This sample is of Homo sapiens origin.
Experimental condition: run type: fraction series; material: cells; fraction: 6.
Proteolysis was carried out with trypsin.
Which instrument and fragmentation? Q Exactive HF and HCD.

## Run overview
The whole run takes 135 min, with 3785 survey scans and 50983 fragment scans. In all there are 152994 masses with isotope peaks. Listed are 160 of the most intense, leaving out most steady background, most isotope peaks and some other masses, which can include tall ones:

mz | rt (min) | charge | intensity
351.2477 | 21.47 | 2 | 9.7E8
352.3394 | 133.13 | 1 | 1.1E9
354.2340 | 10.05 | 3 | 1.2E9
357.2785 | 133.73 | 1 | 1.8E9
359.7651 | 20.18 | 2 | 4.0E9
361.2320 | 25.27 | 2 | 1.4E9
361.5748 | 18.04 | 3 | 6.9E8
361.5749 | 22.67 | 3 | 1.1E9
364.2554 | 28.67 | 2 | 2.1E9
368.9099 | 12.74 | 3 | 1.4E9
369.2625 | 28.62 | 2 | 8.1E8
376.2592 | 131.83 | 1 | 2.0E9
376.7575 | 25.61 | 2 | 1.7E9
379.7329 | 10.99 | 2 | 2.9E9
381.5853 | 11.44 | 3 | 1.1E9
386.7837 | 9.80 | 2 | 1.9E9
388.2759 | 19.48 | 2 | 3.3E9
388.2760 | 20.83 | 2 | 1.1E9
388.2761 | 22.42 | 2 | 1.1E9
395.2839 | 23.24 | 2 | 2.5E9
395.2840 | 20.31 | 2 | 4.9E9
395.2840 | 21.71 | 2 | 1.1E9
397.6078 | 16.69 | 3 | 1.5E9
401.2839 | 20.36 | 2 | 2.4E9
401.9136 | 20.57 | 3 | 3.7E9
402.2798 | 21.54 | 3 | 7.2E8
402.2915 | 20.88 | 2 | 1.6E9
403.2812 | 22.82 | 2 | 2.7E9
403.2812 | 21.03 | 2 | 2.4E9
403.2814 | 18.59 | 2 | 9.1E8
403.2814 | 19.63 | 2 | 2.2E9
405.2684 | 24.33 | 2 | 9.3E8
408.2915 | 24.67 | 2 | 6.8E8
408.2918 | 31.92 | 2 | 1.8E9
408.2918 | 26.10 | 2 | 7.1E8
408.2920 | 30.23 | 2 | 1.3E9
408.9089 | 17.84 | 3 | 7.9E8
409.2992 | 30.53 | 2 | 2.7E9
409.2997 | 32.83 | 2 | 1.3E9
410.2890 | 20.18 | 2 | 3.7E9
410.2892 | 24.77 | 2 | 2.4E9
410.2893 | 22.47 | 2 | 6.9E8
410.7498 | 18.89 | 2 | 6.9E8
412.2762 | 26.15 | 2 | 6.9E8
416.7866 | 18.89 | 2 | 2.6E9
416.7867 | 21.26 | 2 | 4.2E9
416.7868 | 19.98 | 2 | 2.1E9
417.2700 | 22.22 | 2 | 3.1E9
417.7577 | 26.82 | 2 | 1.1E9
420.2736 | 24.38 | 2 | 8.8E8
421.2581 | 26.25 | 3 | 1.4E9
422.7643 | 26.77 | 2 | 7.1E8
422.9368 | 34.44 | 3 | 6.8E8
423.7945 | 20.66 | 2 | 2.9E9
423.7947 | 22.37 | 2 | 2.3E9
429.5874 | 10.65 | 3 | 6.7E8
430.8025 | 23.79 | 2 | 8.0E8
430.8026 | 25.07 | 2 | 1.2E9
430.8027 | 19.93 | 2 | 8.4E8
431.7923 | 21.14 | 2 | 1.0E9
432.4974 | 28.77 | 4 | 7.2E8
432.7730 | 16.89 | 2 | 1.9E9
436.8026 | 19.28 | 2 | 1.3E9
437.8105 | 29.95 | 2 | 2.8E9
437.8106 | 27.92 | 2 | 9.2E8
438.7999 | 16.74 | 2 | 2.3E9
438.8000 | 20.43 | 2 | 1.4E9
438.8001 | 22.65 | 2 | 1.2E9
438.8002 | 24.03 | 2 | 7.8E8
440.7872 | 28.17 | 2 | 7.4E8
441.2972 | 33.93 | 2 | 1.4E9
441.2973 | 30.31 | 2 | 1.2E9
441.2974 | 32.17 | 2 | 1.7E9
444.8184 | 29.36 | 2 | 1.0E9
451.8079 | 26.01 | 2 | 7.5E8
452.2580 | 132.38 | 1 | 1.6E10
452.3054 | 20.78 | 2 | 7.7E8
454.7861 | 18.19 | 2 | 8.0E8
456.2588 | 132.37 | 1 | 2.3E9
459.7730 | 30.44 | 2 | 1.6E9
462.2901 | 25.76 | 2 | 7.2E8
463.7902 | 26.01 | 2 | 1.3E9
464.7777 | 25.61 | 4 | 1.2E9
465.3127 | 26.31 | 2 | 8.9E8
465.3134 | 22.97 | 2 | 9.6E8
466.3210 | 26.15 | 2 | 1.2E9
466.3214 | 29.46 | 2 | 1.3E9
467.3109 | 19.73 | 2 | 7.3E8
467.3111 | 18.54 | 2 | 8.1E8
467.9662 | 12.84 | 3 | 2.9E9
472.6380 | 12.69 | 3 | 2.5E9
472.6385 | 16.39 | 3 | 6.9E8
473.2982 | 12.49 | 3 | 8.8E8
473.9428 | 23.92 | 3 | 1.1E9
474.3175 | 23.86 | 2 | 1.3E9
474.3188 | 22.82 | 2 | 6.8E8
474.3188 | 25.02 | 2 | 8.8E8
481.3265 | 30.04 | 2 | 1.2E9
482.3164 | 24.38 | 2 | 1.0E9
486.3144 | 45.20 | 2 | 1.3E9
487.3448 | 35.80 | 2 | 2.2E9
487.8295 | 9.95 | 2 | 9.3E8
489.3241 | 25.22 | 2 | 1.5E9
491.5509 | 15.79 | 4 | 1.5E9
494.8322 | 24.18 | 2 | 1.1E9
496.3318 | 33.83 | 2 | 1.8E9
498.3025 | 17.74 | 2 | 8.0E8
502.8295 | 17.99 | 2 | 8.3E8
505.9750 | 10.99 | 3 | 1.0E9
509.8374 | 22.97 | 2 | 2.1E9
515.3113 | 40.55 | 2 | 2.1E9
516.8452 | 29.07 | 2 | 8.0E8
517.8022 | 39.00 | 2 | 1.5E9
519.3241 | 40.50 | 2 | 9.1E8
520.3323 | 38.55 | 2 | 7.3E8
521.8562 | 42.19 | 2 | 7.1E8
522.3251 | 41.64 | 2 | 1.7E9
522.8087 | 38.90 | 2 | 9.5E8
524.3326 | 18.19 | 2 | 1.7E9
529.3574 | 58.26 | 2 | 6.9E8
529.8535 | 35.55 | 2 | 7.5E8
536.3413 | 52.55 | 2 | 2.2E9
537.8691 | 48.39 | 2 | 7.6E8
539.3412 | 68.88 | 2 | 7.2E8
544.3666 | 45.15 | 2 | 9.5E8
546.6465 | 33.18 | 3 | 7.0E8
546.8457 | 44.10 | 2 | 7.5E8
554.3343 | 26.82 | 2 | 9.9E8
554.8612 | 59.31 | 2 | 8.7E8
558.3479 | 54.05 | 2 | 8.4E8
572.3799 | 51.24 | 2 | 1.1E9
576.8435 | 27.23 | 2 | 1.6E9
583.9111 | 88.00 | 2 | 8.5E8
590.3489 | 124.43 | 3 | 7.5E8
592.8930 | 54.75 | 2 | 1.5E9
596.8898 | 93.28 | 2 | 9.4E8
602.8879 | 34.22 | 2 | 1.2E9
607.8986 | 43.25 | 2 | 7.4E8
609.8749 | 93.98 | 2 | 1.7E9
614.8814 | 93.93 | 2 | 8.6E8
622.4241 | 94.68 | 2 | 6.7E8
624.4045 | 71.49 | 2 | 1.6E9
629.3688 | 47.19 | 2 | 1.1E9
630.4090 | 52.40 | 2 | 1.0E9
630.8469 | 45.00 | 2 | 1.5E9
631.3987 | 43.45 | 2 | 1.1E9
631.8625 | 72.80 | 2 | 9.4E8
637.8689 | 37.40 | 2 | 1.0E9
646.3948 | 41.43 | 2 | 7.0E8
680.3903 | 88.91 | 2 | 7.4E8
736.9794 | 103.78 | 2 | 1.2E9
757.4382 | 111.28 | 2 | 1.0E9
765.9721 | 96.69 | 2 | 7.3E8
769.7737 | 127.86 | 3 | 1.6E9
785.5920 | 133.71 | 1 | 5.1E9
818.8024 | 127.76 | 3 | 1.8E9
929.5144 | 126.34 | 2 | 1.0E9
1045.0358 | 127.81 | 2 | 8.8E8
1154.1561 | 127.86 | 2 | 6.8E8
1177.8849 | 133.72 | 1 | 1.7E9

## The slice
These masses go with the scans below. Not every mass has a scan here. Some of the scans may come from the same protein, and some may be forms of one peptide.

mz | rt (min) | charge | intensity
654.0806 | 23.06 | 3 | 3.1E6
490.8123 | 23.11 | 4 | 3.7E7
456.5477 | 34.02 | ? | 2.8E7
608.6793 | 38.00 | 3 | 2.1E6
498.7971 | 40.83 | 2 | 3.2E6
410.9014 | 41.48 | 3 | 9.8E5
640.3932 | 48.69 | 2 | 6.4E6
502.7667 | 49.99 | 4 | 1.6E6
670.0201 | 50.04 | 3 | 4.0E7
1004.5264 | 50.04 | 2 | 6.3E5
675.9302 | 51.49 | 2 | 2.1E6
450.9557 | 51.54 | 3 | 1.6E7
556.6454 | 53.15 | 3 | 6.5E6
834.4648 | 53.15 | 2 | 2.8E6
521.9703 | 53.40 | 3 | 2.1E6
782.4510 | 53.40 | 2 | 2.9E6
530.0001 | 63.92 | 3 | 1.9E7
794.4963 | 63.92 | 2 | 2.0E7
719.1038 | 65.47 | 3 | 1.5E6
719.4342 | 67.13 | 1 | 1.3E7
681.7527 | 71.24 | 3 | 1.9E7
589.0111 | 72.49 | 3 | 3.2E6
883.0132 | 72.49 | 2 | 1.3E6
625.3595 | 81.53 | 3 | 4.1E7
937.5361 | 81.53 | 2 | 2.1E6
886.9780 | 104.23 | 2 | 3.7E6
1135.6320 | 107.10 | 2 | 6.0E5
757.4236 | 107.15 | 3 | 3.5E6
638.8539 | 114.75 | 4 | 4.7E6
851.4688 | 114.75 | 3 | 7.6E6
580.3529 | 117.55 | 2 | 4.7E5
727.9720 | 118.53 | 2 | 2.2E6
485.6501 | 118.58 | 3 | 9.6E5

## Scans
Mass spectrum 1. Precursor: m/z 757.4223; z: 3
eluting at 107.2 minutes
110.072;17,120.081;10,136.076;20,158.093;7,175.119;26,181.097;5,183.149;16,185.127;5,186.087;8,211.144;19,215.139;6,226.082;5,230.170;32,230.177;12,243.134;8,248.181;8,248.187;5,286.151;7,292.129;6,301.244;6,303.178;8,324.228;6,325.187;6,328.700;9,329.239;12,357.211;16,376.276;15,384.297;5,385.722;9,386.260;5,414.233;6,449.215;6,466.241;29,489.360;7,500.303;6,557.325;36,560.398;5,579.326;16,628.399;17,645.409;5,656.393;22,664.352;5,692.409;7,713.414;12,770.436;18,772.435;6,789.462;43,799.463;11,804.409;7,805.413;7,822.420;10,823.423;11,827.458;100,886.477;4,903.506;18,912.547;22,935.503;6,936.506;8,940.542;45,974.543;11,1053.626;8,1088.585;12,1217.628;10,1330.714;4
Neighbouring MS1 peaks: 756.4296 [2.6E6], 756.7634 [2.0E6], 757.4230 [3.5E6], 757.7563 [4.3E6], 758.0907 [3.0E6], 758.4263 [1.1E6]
Sequence: [+229.1629]-VGGGGVGGGLLENANPLIYQR
Reliability: 0.99
Other contenders: none found
Protein: Cytosolic iron-sulfur assembly component 2B (CIAO2B, Q9Y3D0)
Peak assignments: {"827.46": "b(9)", "940.54": "b(10)", "789.46": "y(6)", "557.33": "b(5)", "230.17": "whole tag", "466.24": "y(3)", "175.12": "y(1)", "656.39": "b(6)", "912.55": "a(10)", "136.08": "Imm-Y", "211.14": "PL internal", "903.51": "y(7)", "770.44": "b(8)", "628.40": "a(6)", "579.33": "y(4)", "183.15": "PL-CO internal", "329.24": "b(1)", "713.41": "b(7)", "1088.59": "y(9)", "799.46": "a(9)", "974.54": "y(8)", "1217.63": "y(10)", "186.09": "NA internal", "243.13": "LE internal", "1053.63": "b(11)", "303.18": "y(2)", "692.41": "y(5)", "286.15": "y(2)-NH3", "158.09": "y(1)-NH3", "449.22": "y(3)-NH3", "324.23": "PLI internal", "500.30": "b(4)", "301.24": "a(1)", "215.14": "LE-CO internal", "292.13": "YQ internal", "772.44": "y(6)-NH3", "325.19": "NPL internal", "386.26": "b(2)", "886.48": "y(7)-NH3", "1330.71": "y(11)"}

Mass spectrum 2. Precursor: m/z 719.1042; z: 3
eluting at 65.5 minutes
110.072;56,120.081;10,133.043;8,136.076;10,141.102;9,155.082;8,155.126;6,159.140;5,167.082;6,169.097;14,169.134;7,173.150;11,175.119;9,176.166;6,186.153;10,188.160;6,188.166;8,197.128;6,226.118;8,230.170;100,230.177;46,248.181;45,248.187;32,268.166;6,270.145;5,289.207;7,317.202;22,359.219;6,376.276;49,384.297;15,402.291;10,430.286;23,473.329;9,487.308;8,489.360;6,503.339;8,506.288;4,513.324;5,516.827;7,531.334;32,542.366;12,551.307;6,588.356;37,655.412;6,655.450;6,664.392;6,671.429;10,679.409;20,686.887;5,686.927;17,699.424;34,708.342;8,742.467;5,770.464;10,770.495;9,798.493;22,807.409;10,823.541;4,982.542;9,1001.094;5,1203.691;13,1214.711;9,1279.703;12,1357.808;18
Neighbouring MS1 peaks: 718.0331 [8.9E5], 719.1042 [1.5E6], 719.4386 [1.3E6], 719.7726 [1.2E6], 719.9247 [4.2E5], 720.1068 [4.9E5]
Sequence: [+229.1629]-SLTPAVPVESK[+229.1629]PDK[+229.1629]
Reliability: 0.99
Other contenders: none found
Protein: Calpastatin (CAST, P20810)
Peak assignments: {"230.17": "whole tag", "376.28": "y(1)", "588.36": "y(3)", "699.42": "b(5)", "531.33": "b(3)", "430.29": "b(2)", "317.20": "b(1)", "798.49": "b(6)", "679.41": "y(8)++", "1357.81": "y(8)", "402.29": "a(2)", "770.46": "PVESK[+229.1629] internal", "671.43": "a(5)", "770.50": "a(6)", "503.34": "a(3)", "516.83": "y(5)++", "289.21": "a(1)", "268.17": "PAV internal", "513.32": "b(3)-H2O", "270.15": "TPA internal"}

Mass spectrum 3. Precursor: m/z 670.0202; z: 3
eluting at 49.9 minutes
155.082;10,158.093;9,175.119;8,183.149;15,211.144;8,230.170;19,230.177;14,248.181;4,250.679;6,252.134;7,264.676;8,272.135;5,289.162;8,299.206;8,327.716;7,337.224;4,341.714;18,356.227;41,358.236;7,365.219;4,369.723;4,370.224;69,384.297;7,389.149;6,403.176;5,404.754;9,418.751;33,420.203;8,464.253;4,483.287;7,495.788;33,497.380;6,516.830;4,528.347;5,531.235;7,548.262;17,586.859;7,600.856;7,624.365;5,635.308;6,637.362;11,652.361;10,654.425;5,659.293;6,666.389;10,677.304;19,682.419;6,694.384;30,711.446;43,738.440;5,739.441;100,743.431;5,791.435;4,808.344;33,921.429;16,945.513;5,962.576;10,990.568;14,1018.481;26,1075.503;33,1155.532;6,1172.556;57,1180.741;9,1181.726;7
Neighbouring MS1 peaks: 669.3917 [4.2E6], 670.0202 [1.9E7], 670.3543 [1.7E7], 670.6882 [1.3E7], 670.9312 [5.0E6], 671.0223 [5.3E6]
Sequence: [+229.1629]-R[+28.0313]GGPGGPPGPLMEQMGGR
Reliability: 0.85
Other contenders: none found
Protein: RNA-binding protein EWS (EWSR1, Q01844)
Peak assignments: {"739.44": "b(6)", "370.22": "b(6)++", "1172.56": "y(11)", "711.45": "a(6)", "418.75": "b(7)++", "1075.50": "y(10)", "495.79": "b(9)++", "808.34": "y(7)", "1018.48": "y(9)", "230.17": "whole tag", "677.30": "y(6)", "341.71": "b(5)++", "548.26": "y(5)", "921.43": "y(8)", "183.15": "PL-CO internal", "990.57": "b(9)", "155.08": "GP internal", "962.58": "a(9)", "158.09": "y(1)-NH3", "264.68": "b(3)++", "211.14": "PL internal", "420.20": "y(4)", "289.16": "y(3)", "175.12": "y(1)", "252.13": "GPP internal", "531.24": "y(5)-NH3", "600.86": "b(11)++", "1155.53": "y(11)-NH3", "635.31": "y(12)++", "659.29": "y(6)-H2O", "389.15": "MEQ internal", "682.42": "b(5)", "403.18": "y(4)-NH3", "528.35": "b(3)", "272.14": "y(3)-NH3", "654.43": "a(5)", "365.22": "PGPL internal"}

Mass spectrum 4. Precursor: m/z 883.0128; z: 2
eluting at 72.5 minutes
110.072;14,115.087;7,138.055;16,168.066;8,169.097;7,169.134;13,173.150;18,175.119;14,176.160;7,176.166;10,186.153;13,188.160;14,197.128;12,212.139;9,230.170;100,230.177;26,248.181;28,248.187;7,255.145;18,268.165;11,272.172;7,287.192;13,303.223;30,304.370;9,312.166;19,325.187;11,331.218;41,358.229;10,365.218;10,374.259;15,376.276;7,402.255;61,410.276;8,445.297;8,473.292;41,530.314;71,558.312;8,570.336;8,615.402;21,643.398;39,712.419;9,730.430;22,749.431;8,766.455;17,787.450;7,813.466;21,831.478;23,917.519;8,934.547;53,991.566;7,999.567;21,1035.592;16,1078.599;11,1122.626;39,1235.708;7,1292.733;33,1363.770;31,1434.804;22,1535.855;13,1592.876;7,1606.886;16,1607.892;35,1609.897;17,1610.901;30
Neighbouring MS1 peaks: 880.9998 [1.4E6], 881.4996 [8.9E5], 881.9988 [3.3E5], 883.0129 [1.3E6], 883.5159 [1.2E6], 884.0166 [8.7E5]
Sequence: [+229.1629]-TAAGISTPAPVAGLGPR
Reliability: 0.99
Other contenders: none found
Protein: Protein FAM8A1 (FAM8A1, Q9UBU6)
Peak assignments: {"230.17": "whole tag", "530.31": "b(4)", "402.26": "b(2)", "934.55": "y(10)", "331.22": "b(1)", "473.29": "b(3)", "1122.63": "y(12)", "643.40": "b(5)", "1292.73": "y(14)", "1363.77": "y(15)", "303.22": "a(1)", "831.48": "b(7)", "1434.80": "y(16)", "730.43": "b(6)", "813.47": "b(7)-H2O", "615.40": "a(5)", "999.57": "b(9)", "312.17": "y(3)-NH3", "255.15": "y(2)-NH3", "766.46": "y(8)", "1035.59": "y(11)", "374.26": "a(2)", "175.12": "y(1)", "169.13": "PV-CO internal", "197.13": "PV internal", "325.19": "PVAG internal", "268.17": "APV internal", "365.22": "PAPV internal", "712.42": "b(6)-H2O", "445.30": "a(3)", "917.52": "y(10)-NH3", "749.43": "y(8)-NH3", "570.34": "y(6)", "1235.71": "y(13)", "272.17": "y(2)", "169.10": "PA internal"}

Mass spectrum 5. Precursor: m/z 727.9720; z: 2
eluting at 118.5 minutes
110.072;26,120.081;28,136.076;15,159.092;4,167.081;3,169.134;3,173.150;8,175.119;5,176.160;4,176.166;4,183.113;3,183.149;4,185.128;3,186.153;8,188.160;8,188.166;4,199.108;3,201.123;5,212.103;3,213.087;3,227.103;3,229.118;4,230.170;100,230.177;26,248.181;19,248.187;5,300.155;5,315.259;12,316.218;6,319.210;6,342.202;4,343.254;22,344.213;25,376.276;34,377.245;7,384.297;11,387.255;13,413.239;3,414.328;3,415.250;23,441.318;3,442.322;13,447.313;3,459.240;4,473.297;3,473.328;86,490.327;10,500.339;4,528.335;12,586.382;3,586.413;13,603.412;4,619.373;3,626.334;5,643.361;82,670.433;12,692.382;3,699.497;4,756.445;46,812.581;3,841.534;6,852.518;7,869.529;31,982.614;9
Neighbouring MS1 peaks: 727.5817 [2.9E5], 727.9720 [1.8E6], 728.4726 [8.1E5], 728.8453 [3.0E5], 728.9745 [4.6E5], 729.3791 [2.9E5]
Sequence: [+229.1629]-NALDLLLPK[+229.1629]
Reliability: 0.99
Other contenders: none found
Protein: Adenylosuccinate lyase (ADSL, P30566)
Peak assignments: {"230.17": "whole tag", "473.33": "y(2)", "643.36": "b(4)", "756.45": "b(5)", "376.28": "y(1)", "869.53": "b(6)", "344.21": "b(1)", "415.25": "b(2)", "586.41": "y(3)", "387.26": "a(2)", "528.34": "b(3)", "982.61": "b(7)", "316.22": "a(1)", "841.53": "a(6)", "626.33": "b(4)-NH3", "201.12": "LD-CO internal", "300.16": "ALD internal", "500.34": "a(3)", "699.50": "y(4)", "342.20": "LDL internal", "229.12": "LD internal", "185.13": "AL internal", "812.58": "y(5)", "413.24": "ALDL internal"}

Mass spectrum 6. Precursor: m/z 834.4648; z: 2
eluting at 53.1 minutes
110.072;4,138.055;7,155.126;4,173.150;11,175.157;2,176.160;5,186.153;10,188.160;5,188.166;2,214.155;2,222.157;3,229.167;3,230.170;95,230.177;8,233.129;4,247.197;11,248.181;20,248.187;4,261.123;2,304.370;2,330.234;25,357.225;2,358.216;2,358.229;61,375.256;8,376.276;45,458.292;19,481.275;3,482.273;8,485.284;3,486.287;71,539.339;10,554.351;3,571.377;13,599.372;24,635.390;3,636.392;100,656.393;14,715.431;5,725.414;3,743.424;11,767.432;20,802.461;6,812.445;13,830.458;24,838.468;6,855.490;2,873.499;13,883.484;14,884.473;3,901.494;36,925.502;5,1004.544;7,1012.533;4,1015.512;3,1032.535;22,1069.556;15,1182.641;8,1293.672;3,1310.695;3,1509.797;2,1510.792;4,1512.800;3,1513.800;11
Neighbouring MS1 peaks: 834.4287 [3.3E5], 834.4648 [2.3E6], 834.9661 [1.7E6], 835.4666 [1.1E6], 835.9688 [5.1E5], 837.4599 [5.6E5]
Sequence: [+229.1629]-QQIGSSAMPYK[+229.1629]
Reliability: 0.99
Other contenders: none found
Protein: Adenylosuccinate lyase (ADSL, P30566)
Peak assignments: {"636.39": "y(3)", "230.17": "whole tag", "486.29": "b(2)", "358.23": "b(1)", "376.28": "y(1)", "901.49": "b(7)", "330.23": "a(1)", "830.46": "b(6)", "599.37": "b(3)", "1032.54": "b(8)", "767.43": "y(4)", "458.29": "a(2)", "1069.56": "y(8)", "656.39": "b(4)", "883.48": "b(7)-H2O", "571.38": "a(3)", "873.50": "a(7)", "812.45": "b(6)-H2O", "743.42": "b(5)", "539.34": "y(2)", "1182.64": "y(9)", "1004.54": "a(8)", "802.46": "a(6)", "838.47": "y(5)", "715.43": "a(5)", "925.50": "y(6)", "1012.53": "y(7)", "233.13": "PY-CO internal", "1015.51": "b(8)-NH3", "884.47": "b(7)-NH3", "1310.70": "y(10)", "725.41": "b(5)-H2O", "1293.67": "y(10)-NH3", "261.12": "PY internal"}

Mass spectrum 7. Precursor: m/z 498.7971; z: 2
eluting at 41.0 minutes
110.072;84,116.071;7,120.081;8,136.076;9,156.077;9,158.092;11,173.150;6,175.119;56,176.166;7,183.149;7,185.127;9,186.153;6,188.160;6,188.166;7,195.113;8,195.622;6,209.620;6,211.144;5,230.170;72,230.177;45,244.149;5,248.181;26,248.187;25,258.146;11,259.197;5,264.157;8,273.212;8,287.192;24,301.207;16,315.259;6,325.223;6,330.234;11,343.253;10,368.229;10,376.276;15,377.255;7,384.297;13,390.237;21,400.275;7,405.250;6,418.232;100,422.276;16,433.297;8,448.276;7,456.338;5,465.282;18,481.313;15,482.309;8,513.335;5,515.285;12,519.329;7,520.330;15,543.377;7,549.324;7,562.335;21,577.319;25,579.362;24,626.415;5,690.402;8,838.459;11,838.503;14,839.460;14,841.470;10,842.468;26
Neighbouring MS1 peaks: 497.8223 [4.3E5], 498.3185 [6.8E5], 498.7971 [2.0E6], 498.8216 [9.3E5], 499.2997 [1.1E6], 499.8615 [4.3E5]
Sequence: [+229.1629]-GMPPPLR
Reliability: 0.85
Other contenders: none found
Protein: RNA-binding protein EWS (EWSR1, Q01844)
Peak assignments: {"418.23": "b(2)", "230.17": "whole tag", "175.12": "y(1)", "287.19": "b(1)", "579.36": "y(5)", "390.24": "a(2)", "562.34": "y(5)-NH3", "465.28": "y(4)-NH3", "515.29": "b(3)", "158.09": "y(1)-NH3", "368.23": "y(3)-NH3", "482.31": "y(4)", "405.25": "PPPL internal", "259.20": "a(1)"}

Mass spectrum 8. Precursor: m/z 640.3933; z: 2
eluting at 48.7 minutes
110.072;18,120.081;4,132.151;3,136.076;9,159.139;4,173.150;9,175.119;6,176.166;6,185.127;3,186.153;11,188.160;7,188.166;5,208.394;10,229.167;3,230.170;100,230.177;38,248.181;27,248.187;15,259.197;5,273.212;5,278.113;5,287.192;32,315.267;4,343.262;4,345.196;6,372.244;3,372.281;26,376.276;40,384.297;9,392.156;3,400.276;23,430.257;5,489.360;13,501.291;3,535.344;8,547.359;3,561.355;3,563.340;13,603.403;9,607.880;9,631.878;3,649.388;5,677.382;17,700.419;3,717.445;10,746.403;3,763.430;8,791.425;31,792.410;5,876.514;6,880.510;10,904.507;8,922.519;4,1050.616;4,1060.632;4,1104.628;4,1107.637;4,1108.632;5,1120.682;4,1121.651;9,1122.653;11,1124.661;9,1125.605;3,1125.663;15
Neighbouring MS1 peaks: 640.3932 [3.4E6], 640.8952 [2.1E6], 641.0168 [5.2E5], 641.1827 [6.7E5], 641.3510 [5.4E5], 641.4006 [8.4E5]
Sequence: [+229.1629]-GIYNNIK[+229.1629]
Reliability: 0.99
Other contenders: none found
Protein: Calcium-transporting ATPase type 2C member 1 (ATP2C1, P98194)
Peak assignments: {"230.17": "whole tag", "376.28": "y(1)", "287.19": "b(1)", "791.43": "b(5)", "372.28": "a(2)", "400.28": "b(2)", "677.38": "b(4)", "489.36": "y(2)", "563.34": "b(3)", "880.51": "y(5)", "717.45": "y(4)", "136.08": "Imm-Y", "603.40": "y(3)", "763.43": "a(5)", "535.34": "a(3)", "904.51": "b(6)", "876.51": "a(6)", "259.20": "a(1)", "649.39": "a(4)", "700.42": "y(4)-NH3", "392.16": "YNN internal", "631.88": "prec-NH3++"}

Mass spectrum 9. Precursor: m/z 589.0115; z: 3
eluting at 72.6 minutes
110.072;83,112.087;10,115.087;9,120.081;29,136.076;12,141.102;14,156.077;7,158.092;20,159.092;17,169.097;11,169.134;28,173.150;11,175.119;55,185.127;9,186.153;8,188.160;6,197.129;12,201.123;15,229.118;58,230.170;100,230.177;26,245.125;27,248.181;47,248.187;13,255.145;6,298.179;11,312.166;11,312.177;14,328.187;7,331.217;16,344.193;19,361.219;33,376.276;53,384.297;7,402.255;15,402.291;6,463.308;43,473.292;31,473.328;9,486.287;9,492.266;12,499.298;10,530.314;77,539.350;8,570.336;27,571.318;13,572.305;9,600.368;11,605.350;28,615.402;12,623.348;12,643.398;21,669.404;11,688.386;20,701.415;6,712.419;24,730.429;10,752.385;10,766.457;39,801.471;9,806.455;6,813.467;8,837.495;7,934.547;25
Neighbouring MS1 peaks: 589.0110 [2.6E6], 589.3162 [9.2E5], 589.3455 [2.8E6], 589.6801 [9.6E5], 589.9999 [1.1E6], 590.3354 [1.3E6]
Same neutral mass as scan 4, at another charge and at about the same time. The peaks in common include that scan's b(3), b(4), b(5), b(6), y(1), y(6), y(8) and y(10).
Sequence: [+229.1629]-TAAGISTPAPVAGLGPR
Reliability: 0.99
Other contenders: none found
Protein: Protein FAM8A1 (FAM8A1, Q9UBU6)
Peak assignments: {"230.17": "whole tag", "530.31": "b(4)", "175.12": "y(1)", "766.46": "y(8)", "473.29": "b(3)", "570.34": "y(6)", "934.55": "y(10)", "712.42": "b(6)-H2O", "643.40": "b(5)", "158.09": "y(1)-NH3", "331.22": "b(1)", "402.26": "b(2)", "615.40": "a(5)", "669.40": "y(7)", "312.17": "y(3)-NH3", "499.30": "y(5)", "730.43": "b(6)", "112.09": "Imm-R-NH3", "813.47": "b(7)-H2O", "837.50": "y(9)", "255.15": "y(2)-NH3"}

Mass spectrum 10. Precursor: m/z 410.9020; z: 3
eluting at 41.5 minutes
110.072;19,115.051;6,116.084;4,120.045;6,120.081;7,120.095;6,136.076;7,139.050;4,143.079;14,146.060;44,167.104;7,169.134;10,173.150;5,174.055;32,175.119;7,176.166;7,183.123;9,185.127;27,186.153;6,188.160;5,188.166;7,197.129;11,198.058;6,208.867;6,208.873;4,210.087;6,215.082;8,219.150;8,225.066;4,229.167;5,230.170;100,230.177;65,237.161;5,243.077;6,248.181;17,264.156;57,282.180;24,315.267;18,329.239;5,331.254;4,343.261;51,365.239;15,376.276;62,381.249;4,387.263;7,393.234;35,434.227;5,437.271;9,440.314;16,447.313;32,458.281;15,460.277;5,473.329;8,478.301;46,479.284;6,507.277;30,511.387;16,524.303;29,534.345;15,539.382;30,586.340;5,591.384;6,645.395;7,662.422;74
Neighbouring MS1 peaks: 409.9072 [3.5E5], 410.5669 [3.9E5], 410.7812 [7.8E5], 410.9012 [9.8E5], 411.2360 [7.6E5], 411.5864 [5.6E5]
Sequence: unidentified

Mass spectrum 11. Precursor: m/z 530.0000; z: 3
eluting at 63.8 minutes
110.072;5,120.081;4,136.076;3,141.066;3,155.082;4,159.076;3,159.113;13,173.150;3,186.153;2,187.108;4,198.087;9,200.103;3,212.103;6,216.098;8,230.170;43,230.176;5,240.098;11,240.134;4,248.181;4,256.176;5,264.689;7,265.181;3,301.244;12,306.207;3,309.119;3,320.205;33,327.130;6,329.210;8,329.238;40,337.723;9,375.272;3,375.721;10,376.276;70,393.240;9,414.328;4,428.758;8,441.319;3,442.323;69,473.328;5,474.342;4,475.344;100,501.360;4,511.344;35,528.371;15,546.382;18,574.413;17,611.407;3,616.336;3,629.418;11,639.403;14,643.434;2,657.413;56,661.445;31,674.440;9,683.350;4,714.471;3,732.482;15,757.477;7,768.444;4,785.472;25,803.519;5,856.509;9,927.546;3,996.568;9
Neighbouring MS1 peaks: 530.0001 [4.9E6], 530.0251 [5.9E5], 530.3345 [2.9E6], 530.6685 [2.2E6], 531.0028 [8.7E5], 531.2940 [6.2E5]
Sequence: [+229.1629]-VLSQQAASVVK[+229.1629]
Reliability: 0.99
Other contenders: none found
Protein: Adenylosuccinate lyase (ADSL, P30566)
Peak assignments: {"475.34": "y(2)", "376.28": "y(1)", "442.32": "b(2)", "657.41": "b(4)", "230.17": "whole tag", "329.24": "b(1)", "511.34": "b(3)-H2O", "661.45": "y(4)", "785.47": "b(5)", "574.41": "y(3)", "732.48": "y(5)", "639.40": "b(4)-H2O", "159.11": "SV-CO internal", "301.24": "a(1)", "629.42": "a(4)", "198.09": "SQ-H2O internal", "856.51": "b(6)", "996.57": "b(8)-H2O", "216.10": "SQ internal", "757.48": "a(5)", "803.52": "y(6)", "501.36": "a(3)", "414.33": "a(2)", "768.44": "b(5)-NH3", "187.11": "SV internal", "714.47": "y(5)-H2O", "200.10": "QA internal", "927.55": "b(7)", "141.07": "AS-H2O internal", "159.08": "AS internal", "643.43": "y(4)-H2O"}

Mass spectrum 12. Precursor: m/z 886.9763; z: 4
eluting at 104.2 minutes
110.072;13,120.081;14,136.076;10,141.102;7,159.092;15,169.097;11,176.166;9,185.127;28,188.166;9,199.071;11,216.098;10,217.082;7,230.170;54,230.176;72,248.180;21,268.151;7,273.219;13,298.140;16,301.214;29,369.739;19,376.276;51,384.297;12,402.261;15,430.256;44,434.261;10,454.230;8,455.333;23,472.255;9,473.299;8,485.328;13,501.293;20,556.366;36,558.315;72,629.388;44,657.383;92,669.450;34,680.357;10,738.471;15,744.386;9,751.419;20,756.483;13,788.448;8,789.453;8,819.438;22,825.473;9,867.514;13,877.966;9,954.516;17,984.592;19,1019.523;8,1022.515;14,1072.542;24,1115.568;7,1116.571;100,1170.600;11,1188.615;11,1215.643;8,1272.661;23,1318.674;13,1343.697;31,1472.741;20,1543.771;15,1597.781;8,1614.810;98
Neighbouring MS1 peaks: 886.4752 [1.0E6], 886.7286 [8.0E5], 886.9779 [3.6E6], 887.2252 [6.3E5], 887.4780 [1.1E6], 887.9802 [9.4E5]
Sequence: [+229.1629]-LAAAISEVVSQTPASTTQAGAPPRDTSQSDK[+229.1629] as its M+2 isotope
Reliability: 0.90
Other contenders: none found
Protein: Calpastatin (CAST, P20810)
Peak assignments: {"230.17": "whole tag", "376.28": "y(1)", "556.37": "b(4)", "669.45": "b(5)", "1072.54": "y(19)++", "984.59": "b(8)", "738.47": "b(6)-H2O", "485.33": "b(3)", "756.48": "b(6)", "867.51": "b(7)-H2O", "680.36": "y(10)++", "744.39": "y(12)++"}

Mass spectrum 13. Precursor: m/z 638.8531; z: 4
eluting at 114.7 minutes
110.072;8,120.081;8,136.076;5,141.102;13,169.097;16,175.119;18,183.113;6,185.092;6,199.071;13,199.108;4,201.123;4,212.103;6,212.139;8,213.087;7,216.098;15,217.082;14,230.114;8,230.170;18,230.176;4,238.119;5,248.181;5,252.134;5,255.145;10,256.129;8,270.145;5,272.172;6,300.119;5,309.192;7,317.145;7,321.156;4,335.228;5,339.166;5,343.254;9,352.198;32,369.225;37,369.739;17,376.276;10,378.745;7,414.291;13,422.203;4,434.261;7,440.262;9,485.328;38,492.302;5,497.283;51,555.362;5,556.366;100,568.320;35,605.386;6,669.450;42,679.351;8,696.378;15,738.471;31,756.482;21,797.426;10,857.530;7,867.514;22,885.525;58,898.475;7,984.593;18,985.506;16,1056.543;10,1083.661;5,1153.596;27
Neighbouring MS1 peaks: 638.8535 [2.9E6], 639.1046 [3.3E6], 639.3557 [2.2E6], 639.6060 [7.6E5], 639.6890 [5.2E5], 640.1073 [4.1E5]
Sequence: [+229.1629]-LAAAISEVVSQTPASTTQAGAPPR
Reliability: 0.99
Other contenders: none found
Protein: Calpastatin (CAST, P20810)
Peak assignments: {"556.37": "b(4)", "885.53": "b(7)", "497.28": "y(5)", "669.45": "b(5)", "485.33": "b(3)", "369.23": "y(3)", "568.32": "y(6)", "352.20": "y(3)-NH3", "738.47": "b(6)-H2O", "1153.60": "y(12)", "867.51": "b(7)-H2O", "756.48": "b(6)", "230.17": "whole tag", "984.59": "b(8)", "175.12": "y(1)", "985.51": "y(10)", "169.10": "PA internal", "696.38": "y(7)", "216.10": "SQ internal", "217.08": "SE internal", "199.07": "SE-H2O internal", "414.29": "b(2)", "141.10": "PA-CO internal", "797.43": "y(8)", "1056.54": "y(11)", "255.15": "y(2)-NH3", "343.25": "b(1)", "440.26": "y(4)", "679.35": "y(7)-NH3", "256.13": "PAS internal", "230.11": "QT internal", "317.15": "SQT internal", "857.53": "a(7)", "898.48": "y(9)", "272.17": "y(2)", "183.11": "IS-H2O internal", "212.10": "QT-H2O internal", "238.12": "PAS-H2O internal", "1083.66": "b(9)", "252.13": "TPA-H2O internal", "270.15": "TPA internal", "199.11": "TP internal", "201.12": "IS internal"}

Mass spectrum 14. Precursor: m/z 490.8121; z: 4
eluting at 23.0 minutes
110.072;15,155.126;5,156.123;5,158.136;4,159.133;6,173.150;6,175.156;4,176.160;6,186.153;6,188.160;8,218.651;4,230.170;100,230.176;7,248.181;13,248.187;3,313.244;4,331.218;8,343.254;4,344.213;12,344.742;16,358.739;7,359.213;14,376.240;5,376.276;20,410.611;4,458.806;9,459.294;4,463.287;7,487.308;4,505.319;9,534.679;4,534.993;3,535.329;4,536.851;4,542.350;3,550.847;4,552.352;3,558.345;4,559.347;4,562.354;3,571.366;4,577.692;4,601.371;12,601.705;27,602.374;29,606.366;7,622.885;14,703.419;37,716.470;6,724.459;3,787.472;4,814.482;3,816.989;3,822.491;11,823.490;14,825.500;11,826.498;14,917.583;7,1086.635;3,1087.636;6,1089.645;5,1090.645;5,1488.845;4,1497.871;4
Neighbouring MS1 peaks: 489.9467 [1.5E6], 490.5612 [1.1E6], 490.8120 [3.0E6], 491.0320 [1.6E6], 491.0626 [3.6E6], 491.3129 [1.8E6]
Sequence: [+229.1629]-EK[+229.1629]PSK[+229.1629]PTEK[+229.1629]
Reliability: 0.99
Other contenders: none found
Protein: Calpastatin (CAST, P20810)
Peak assignments: {"230.17": "whole tag", "703.42": "y(4)", "376.28": "y(1)", "359.21": "b(1)", "622.89": "y(7)++", "505.32": "y(2)", "331.22": "a(1)", "606.37": "y(3)", "358.74": "b(2)++", "716.47": "b(2)", "534.68": "y(8)+++", "487.31": "y(2)-H2O", "542.35": "K[+229.1629]PS internal"}

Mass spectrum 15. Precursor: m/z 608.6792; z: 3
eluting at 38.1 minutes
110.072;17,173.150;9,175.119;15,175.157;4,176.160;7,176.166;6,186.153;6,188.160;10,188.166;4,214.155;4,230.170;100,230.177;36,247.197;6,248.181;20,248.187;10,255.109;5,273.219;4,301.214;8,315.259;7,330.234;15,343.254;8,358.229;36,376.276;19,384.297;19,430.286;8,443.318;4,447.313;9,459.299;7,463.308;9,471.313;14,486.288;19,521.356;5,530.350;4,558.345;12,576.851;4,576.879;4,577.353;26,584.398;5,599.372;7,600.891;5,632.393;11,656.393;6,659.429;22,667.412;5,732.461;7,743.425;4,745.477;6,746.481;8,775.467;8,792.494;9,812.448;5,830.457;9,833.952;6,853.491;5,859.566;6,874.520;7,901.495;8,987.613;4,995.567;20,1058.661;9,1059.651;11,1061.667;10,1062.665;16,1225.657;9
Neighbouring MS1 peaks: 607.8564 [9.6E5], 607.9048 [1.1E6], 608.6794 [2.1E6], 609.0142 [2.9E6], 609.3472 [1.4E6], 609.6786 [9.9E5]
Compared with scan 6, the neutral mass is about 156.10 Da heavier. The peaks in common include scan 6's b(1), b(2), b(3), b(4), b(5), b(6) and b(7). Moved by the same mass: that scan's y(3) to 792.49 (y(4) here), y(8) to 1225.66 (y(9) here).
Sequence: [+229.1629]-QQIGSSAMPYK[+229.1629]R
Reliability: 0.99
Other contenders: none found
Protein: Adenylosuccinate lyase (ADSL, P30566)
Peak assignments: {"230.17": "whole tag", "358.23": "b(1)", "486.29": "b(2)", "330.23": "a(1)", "175.12": "y(1)", "792.49": "y(4)", "830.46": "b(6)", "1225.66": "y(9)", "901.50": "b(7)", "775.47": "y(4)-NH3", "599.37": "b(3)", "656.39": "b(4)", "812.45": "b(6)-H2O", "743.43": "b(5)"}

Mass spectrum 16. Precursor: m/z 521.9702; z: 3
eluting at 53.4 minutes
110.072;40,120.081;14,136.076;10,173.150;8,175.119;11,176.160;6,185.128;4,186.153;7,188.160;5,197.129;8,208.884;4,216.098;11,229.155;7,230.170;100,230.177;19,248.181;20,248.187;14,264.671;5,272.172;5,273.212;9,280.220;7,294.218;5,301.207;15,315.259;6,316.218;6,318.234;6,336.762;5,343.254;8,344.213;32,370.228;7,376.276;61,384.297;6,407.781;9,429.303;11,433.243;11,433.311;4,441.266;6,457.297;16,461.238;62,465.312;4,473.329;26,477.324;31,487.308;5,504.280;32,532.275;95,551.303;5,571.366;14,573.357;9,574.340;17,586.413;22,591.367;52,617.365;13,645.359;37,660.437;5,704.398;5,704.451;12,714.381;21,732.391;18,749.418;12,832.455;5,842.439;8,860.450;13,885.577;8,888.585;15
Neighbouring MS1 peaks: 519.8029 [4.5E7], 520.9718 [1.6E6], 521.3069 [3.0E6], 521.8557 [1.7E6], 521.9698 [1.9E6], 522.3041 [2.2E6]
Sequence: [+229.1629]-AC[+57.0215]ALSQINTK[+229.1629]
Reliability: 0.99
Other contenders: none found
Protein: Quinone oxidoreductase-like protein 1 (CRYZL1, O95825)
Peak assignments: {"230.17": "whole tag", "532.28": "b(3)", "461.24": "b(2)", "376.28": "y(1)", "591.37": "y(3)", "645.36": "b(4)", "504.28": "a(3)", "344.21": "y(4)-NH3++", "477.32": "y(2)", "714.38": "b(5)-H2O", "732.39": "b(5)", "574.34": "y(3)-NH3", "301.21": "b(1)", "617.37": "a(4)", "860.45": "b(6)", "704.45": "y(4)", "216.10": "SQ internal", "433.24": "a(2)", "273.21": "a(1)", "573.36": "y(3)-H2O", "842.44": "b(6)-H2O", "832.46": "a(6)", "704.40": "a(5)", "185.13": "AL internal"}

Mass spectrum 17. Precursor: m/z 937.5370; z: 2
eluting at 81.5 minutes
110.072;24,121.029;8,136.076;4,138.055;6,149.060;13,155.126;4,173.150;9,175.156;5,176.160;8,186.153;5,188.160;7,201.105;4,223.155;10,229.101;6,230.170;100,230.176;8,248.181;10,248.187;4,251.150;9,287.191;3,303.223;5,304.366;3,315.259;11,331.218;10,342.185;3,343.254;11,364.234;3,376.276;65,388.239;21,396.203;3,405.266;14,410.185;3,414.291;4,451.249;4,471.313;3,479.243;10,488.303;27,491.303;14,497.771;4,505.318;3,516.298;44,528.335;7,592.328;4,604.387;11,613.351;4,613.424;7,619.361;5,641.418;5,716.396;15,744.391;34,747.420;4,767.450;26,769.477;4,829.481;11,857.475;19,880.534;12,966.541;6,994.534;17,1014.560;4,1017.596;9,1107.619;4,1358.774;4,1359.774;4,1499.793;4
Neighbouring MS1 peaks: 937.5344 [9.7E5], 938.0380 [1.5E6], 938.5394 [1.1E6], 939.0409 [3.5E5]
Sequence: [+229.1629]-TGQPMIHIYLDK[+229.1629]
Reliability: 0.99
Other contenders: none found
Protein: RNA-binding protein EWS (EWSR1, Q01844)
Peak assignments: {"230.17": "whole tag", "376.28": "y(1)", "516.30": "b(3)", "744.39": "b(5)", "488.30": "a(3)", "767.45": "y(4)", "110.07": "Imm-H", "388.24": "b(2)", "857.48": "b(6)", "994.53": "b(7)", "716.40": "a(5)", "491.30": "y(2)", "880.53": "y(5)", "829.48": "a(6)", "604.39": "y(3)", "331.22": "b(1)", "223.16": "IH-CO internal", "479.24": "PMIH internal", "251.15": "IH internal", "1017.60": "y(6)", "229.10": "PM internal", "966.54": "a(7)", "303.22": "a(1)", "1359.77": "y(9) isotope", "201.11": "PM-CO internal", "613.35": "b(4)", "136.08": "Imm-Y", "1358.77": "y(9)", "497.77": "b(7)++", "1107.62": "b(8)", "592.33": "PMIHI internal", "342.19": "PMI internal", "364.23": "IHI internal"}

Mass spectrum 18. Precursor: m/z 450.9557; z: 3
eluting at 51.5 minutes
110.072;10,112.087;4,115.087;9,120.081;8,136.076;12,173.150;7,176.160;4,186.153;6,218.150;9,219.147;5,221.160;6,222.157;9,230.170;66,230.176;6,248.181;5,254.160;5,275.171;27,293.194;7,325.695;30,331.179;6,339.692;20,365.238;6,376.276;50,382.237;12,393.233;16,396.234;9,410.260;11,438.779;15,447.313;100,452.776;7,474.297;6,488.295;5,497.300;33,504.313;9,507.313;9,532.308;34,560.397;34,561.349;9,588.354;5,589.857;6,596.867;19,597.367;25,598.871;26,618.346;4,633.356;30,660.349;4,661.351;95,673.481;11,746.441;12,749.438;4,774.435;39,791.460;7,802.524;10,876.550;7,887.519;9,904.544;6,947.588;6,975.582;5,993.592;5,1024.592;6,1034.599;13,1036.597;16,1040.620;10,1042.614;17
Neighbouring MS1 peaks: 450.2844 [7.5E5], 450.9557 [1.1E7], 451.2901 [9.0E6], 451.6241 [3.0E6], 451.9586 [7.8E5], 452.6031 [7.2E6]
Sequence: [+229.1629]-YRELLAK[+229.1629]
Reliability: 0.99
Other contenders: none found
Protein: Calpastatin (CAST, P20810)
Peak assignments: {"447.31": "y(2)", "661.35": "b(3)-NH3", "230.17": "whole tag", "376.28": "y(1)", "774.44": "b(4)-NH3", "532.31": "b(2)-NH3", "560.40": "y(3)", "275.17": "b(2)++", "339.69": "b(3)++", "393.23": "b(1)", "136.08": "Imm-Y", "673.48": "y(4)", "802.52": "y(5)", "887.52": "b(5)-NH3", "396.23": "b(4)++", "876.55": "a(5)", "452.78": "b(5)++", "791.46": "b(4)", "365.24": "a(1)", "331.18": "b(3)-NH3++", "947.59": "a(6)", "904.54": "b(5)", "975.58": "b(6)", "488.30": "b(6)++", "112.09": "Imm-R-NH3"}

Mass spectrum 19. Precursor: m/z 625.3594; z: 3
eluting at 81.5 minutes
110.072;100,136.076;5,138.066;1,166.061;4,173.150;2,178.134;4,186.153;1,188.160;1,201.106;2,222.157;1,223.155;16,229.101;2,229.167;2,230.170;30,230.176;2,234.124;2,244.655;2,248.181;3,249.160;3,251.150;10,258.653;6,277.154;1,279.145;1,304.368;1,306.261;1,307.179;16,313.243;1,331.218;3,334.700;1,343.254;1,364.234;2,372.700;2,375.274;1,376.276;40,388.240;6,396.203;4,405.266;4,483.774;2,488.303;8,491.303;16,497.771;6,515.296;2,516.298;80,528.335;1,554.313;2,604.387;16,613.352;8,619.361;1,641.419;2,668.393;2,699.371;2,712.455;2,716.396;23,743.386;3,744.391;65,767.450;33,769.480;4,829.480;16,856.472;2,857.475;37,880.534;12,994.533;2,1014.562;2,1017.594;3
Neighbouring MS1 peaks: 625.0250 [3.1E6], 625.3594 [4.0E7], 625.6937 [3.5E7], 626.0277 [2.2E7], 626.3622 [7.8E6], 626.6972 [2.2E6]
The same neutral mass as scan 17, in a different charge state and at about the same time. The peaks in common include that scan's b(7), b(7)++, y(1), y(2), y(3), y(4), y(5) and y(6).
Sequence: [+229.1629]-TGQPMIHIYLDK[+229.1629]
Reliability: 0.99
Other contenders: none found
Protein: RNA-binding protein EWS (EWSR1, Q01844)
Peak assignments: {"110.07": "Imm-H", "516.30": "b(3)", "744.39": "b(5)", "376.28": "y(1)", "857.48": "b(6)", "767.45": "y(4)", "230.17": "whole tag", "716.40": "a(5)", "604.39": "y(3)", "829.48": "a(6)", "491.30": "y(2)", "223.16": "IH-CO internal", "880.53": "y(5)", "251.15": "IH internal", "613.35": "b(4)", "488.30": "a(3)", "388.24": "b(2)", "497.77": "b(7)++", "136.08": "Imm-Y", "331.22": "b(1)", "1017.59": "y(6)", "249.16": "IY-CO internal", "229.10": "PM internal", "201.11": "PM-CO internal", "994.53": "b(7)", "554.31": "b(8)++", "364.23": "IHI internal", "277.15": "IY internal", "619.36": "prec-H2O+++"}

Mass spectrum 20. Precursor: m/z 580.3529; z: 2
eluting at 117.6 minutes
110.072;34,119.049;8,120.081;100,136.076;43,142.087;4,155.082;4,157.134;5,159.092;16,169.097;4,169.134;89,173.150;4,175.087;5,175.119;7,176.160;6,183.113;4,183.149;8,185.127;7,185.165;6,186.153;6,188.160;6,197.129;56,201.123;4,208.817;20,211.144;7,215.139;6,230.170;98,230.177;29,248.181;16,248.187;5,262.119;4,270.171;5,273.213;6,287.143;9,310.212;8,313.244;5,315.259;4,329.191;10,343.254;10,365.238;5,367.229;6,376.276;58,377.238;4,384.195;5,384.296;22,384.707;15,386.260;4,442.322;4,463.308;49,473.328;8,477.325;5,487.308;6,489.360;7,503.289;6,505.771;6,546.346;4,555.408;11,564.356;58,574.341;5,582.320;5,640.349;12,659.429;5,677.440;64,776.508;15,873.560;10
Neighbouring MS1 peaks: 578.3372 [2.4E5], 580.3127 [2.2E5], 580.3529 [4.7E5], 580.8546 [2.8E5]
Sequence: [+42.0106]-MIPVLTSK[+229.1629]
Reliability: 0.99
Other contenders: none found
Protein: Calcium-transporting ATPase type 2C member 1 (ATP2C1, P98194)
Peak assignments: {"230.17": "whole tag", "677.44": "y(4)", "376.28": "y(1)", "564.36": "y(3)", "463.31": "y(2)", "776.51": "y(5)", "873.56": "y(6)", "287.14": "b(2)", "310.21": "IPV internal", "659.43": "y(4)-H2O", "384.20": "b(3)", "546.35": "y(3)-H2O"}

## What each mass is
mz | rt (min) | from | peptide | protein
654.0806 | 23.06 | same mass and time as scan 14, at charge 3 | [+229.1629]-EK[+229.1629]PSK[+229.1629]PTEK[+229.1629] | CAST
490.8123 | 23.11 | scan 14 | [+229.1629]-EK[+229.1629]PSK[+229.1629]PTEK[+229.1629] | CAST
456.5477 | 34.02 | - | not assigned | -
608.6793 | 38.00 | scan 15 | [+229.1629]-QQIGSSAMPYK[+229.1629]R | ADSL
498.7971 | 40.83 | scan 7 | [+229.1629]-GMPPPLR | EWSR1
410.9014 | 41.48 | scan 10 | not assigned | -
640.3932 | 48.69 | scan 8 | [+229.1629]-GIYNNIK[+229.1629] | ATP2C1
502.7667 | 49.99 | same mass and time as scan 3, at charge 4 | [+229.1629]-R[+28.0313]GGPGGPPGPLMEQMGGR | EWSR1
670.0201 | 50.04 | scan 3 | [+229.1629]-R[+28.0313]GGPGGPPGPLMEQMGGR | EWSR1
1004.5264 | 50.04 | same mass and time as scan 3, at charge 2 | [+229.1629]-R[+28.0313]GGPGGPPGPLMEQMGGR | EWSR1
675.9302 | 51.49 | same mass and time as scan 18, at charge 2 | [+229.1629]-YRELLAK[+229.1629] | CAST
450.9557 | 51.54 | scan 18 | [+229.1629]-YRELLAK[+229.1629] | CAST
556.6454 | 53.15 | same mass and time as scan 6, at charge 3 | [+229.1629]-QQIGSSAMPYK[+229.1629] | ADSL
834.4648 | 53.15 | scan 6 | [+229.1629]-QQIGSSAMPYK[+229.1629] | ADSL
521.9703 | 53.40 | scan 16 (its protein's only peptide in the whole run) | [+229.1629]-AC[+57.0215]ALSQINTK[+229.1629] | CRYZL1 (rests on one peptide)
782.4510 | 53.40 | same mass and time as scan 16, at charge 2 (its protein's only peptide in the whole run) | [+229.1629]-AC[+57.0215]ALSQINTK[+229.1629] | CRYZL1 (rests on one peptide)
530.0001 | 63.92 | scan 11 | [+229.1629]-VLSQQAASVVK[+229.1629] | ADSL
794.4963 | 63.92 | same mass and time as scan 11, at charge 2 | [+229.1629]-VLSQQAASVVK[+229.1629] | ADSL
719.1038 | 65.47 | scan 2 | [+229.1629]-SLTPAVPVESK[+229.1629]PDK[+229.1629] | CAST
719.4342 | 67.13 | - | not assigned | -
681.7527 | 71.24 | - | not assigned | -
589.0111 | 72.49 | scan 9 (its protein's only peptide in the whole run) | [+229.1629]-TAAGISTPAPVAGLGPR | FAM8A1 (rests on one peptide)
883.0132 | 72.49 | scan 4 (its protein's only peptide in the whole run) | [+229.1629]-TAAGISTPAPVAGLGPR | FAM8A1 (rests on one peptide)
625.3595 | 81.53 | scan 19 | [+229.1629]-TGQPMIHIYLDK[+229.1629] | EWSR1
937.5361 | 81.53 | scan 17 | [+229.1629]-TGQPMIHIYLDK[+229.1629] | EWSR1
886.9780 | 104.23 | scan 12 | [+229.1629]-LAAAISEVVSQTPASTTQAGAPPRDTSQSDK[+229.1629] as its M+2 isotope | CAST
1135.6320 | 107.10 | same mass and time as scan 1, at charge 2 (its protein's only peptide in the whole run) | [+229.1629]-VGGGGVGGGLLENANPLIYQR | CIAO2B (rests on one peptide)
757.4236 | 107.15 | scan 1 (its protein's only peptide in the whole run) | [+229.1629]-VGGGGVGGGLLENANPLIYQR | CIAO2B (rests on one peptide)
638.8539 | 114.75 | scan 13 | [+229.1629]-LAAAISEVVSQTPASTTQAGAPPR | CAST
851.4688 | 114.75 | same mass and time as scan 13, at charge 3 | [+229.1629]-LAAAISEVVSQTPASTTQAGAPPR | CAST
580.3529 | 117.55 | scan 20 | [+42.0106]-MIPVLTSK[+229.1629] | ATP2C1
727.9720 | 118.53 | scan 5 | [+229.1629]-NALDLLLPK[+229.1629] | ADSL
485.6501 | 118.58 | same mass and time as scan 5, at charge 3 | [+229.1629]-NALDLLLPK[+229.1629] | ADSL

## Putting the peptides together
- Scans 2, 12, 13, 14 and 18: 5 peptides of Calpastatin (CAST, P20810). These scans cover residues 133-146, 205-211, 383-391 and 535-565 of its 708 residues.
- Scans 3, 7, 17 and 19: 3 peptides of RNA-binding protein EWS (EWSR1, Q01844). These scans cover residues 393-404, 465-471 and 615-632 of its 656 residues.
- Scans 5, 6, 11 and 15: 4 peptides of Adenylosuccinate lyase (ADSL, P30566). These scans cover residues 126-134, 285-296 and 405-415 of its 484 residues.
- Scans 8 and 20: 2 peptides of Calcium-transporting ATPase type 2C member 1 (ATP2C1, P98194). These scans cover residues 17-24 and 694-700 of its 919 residues.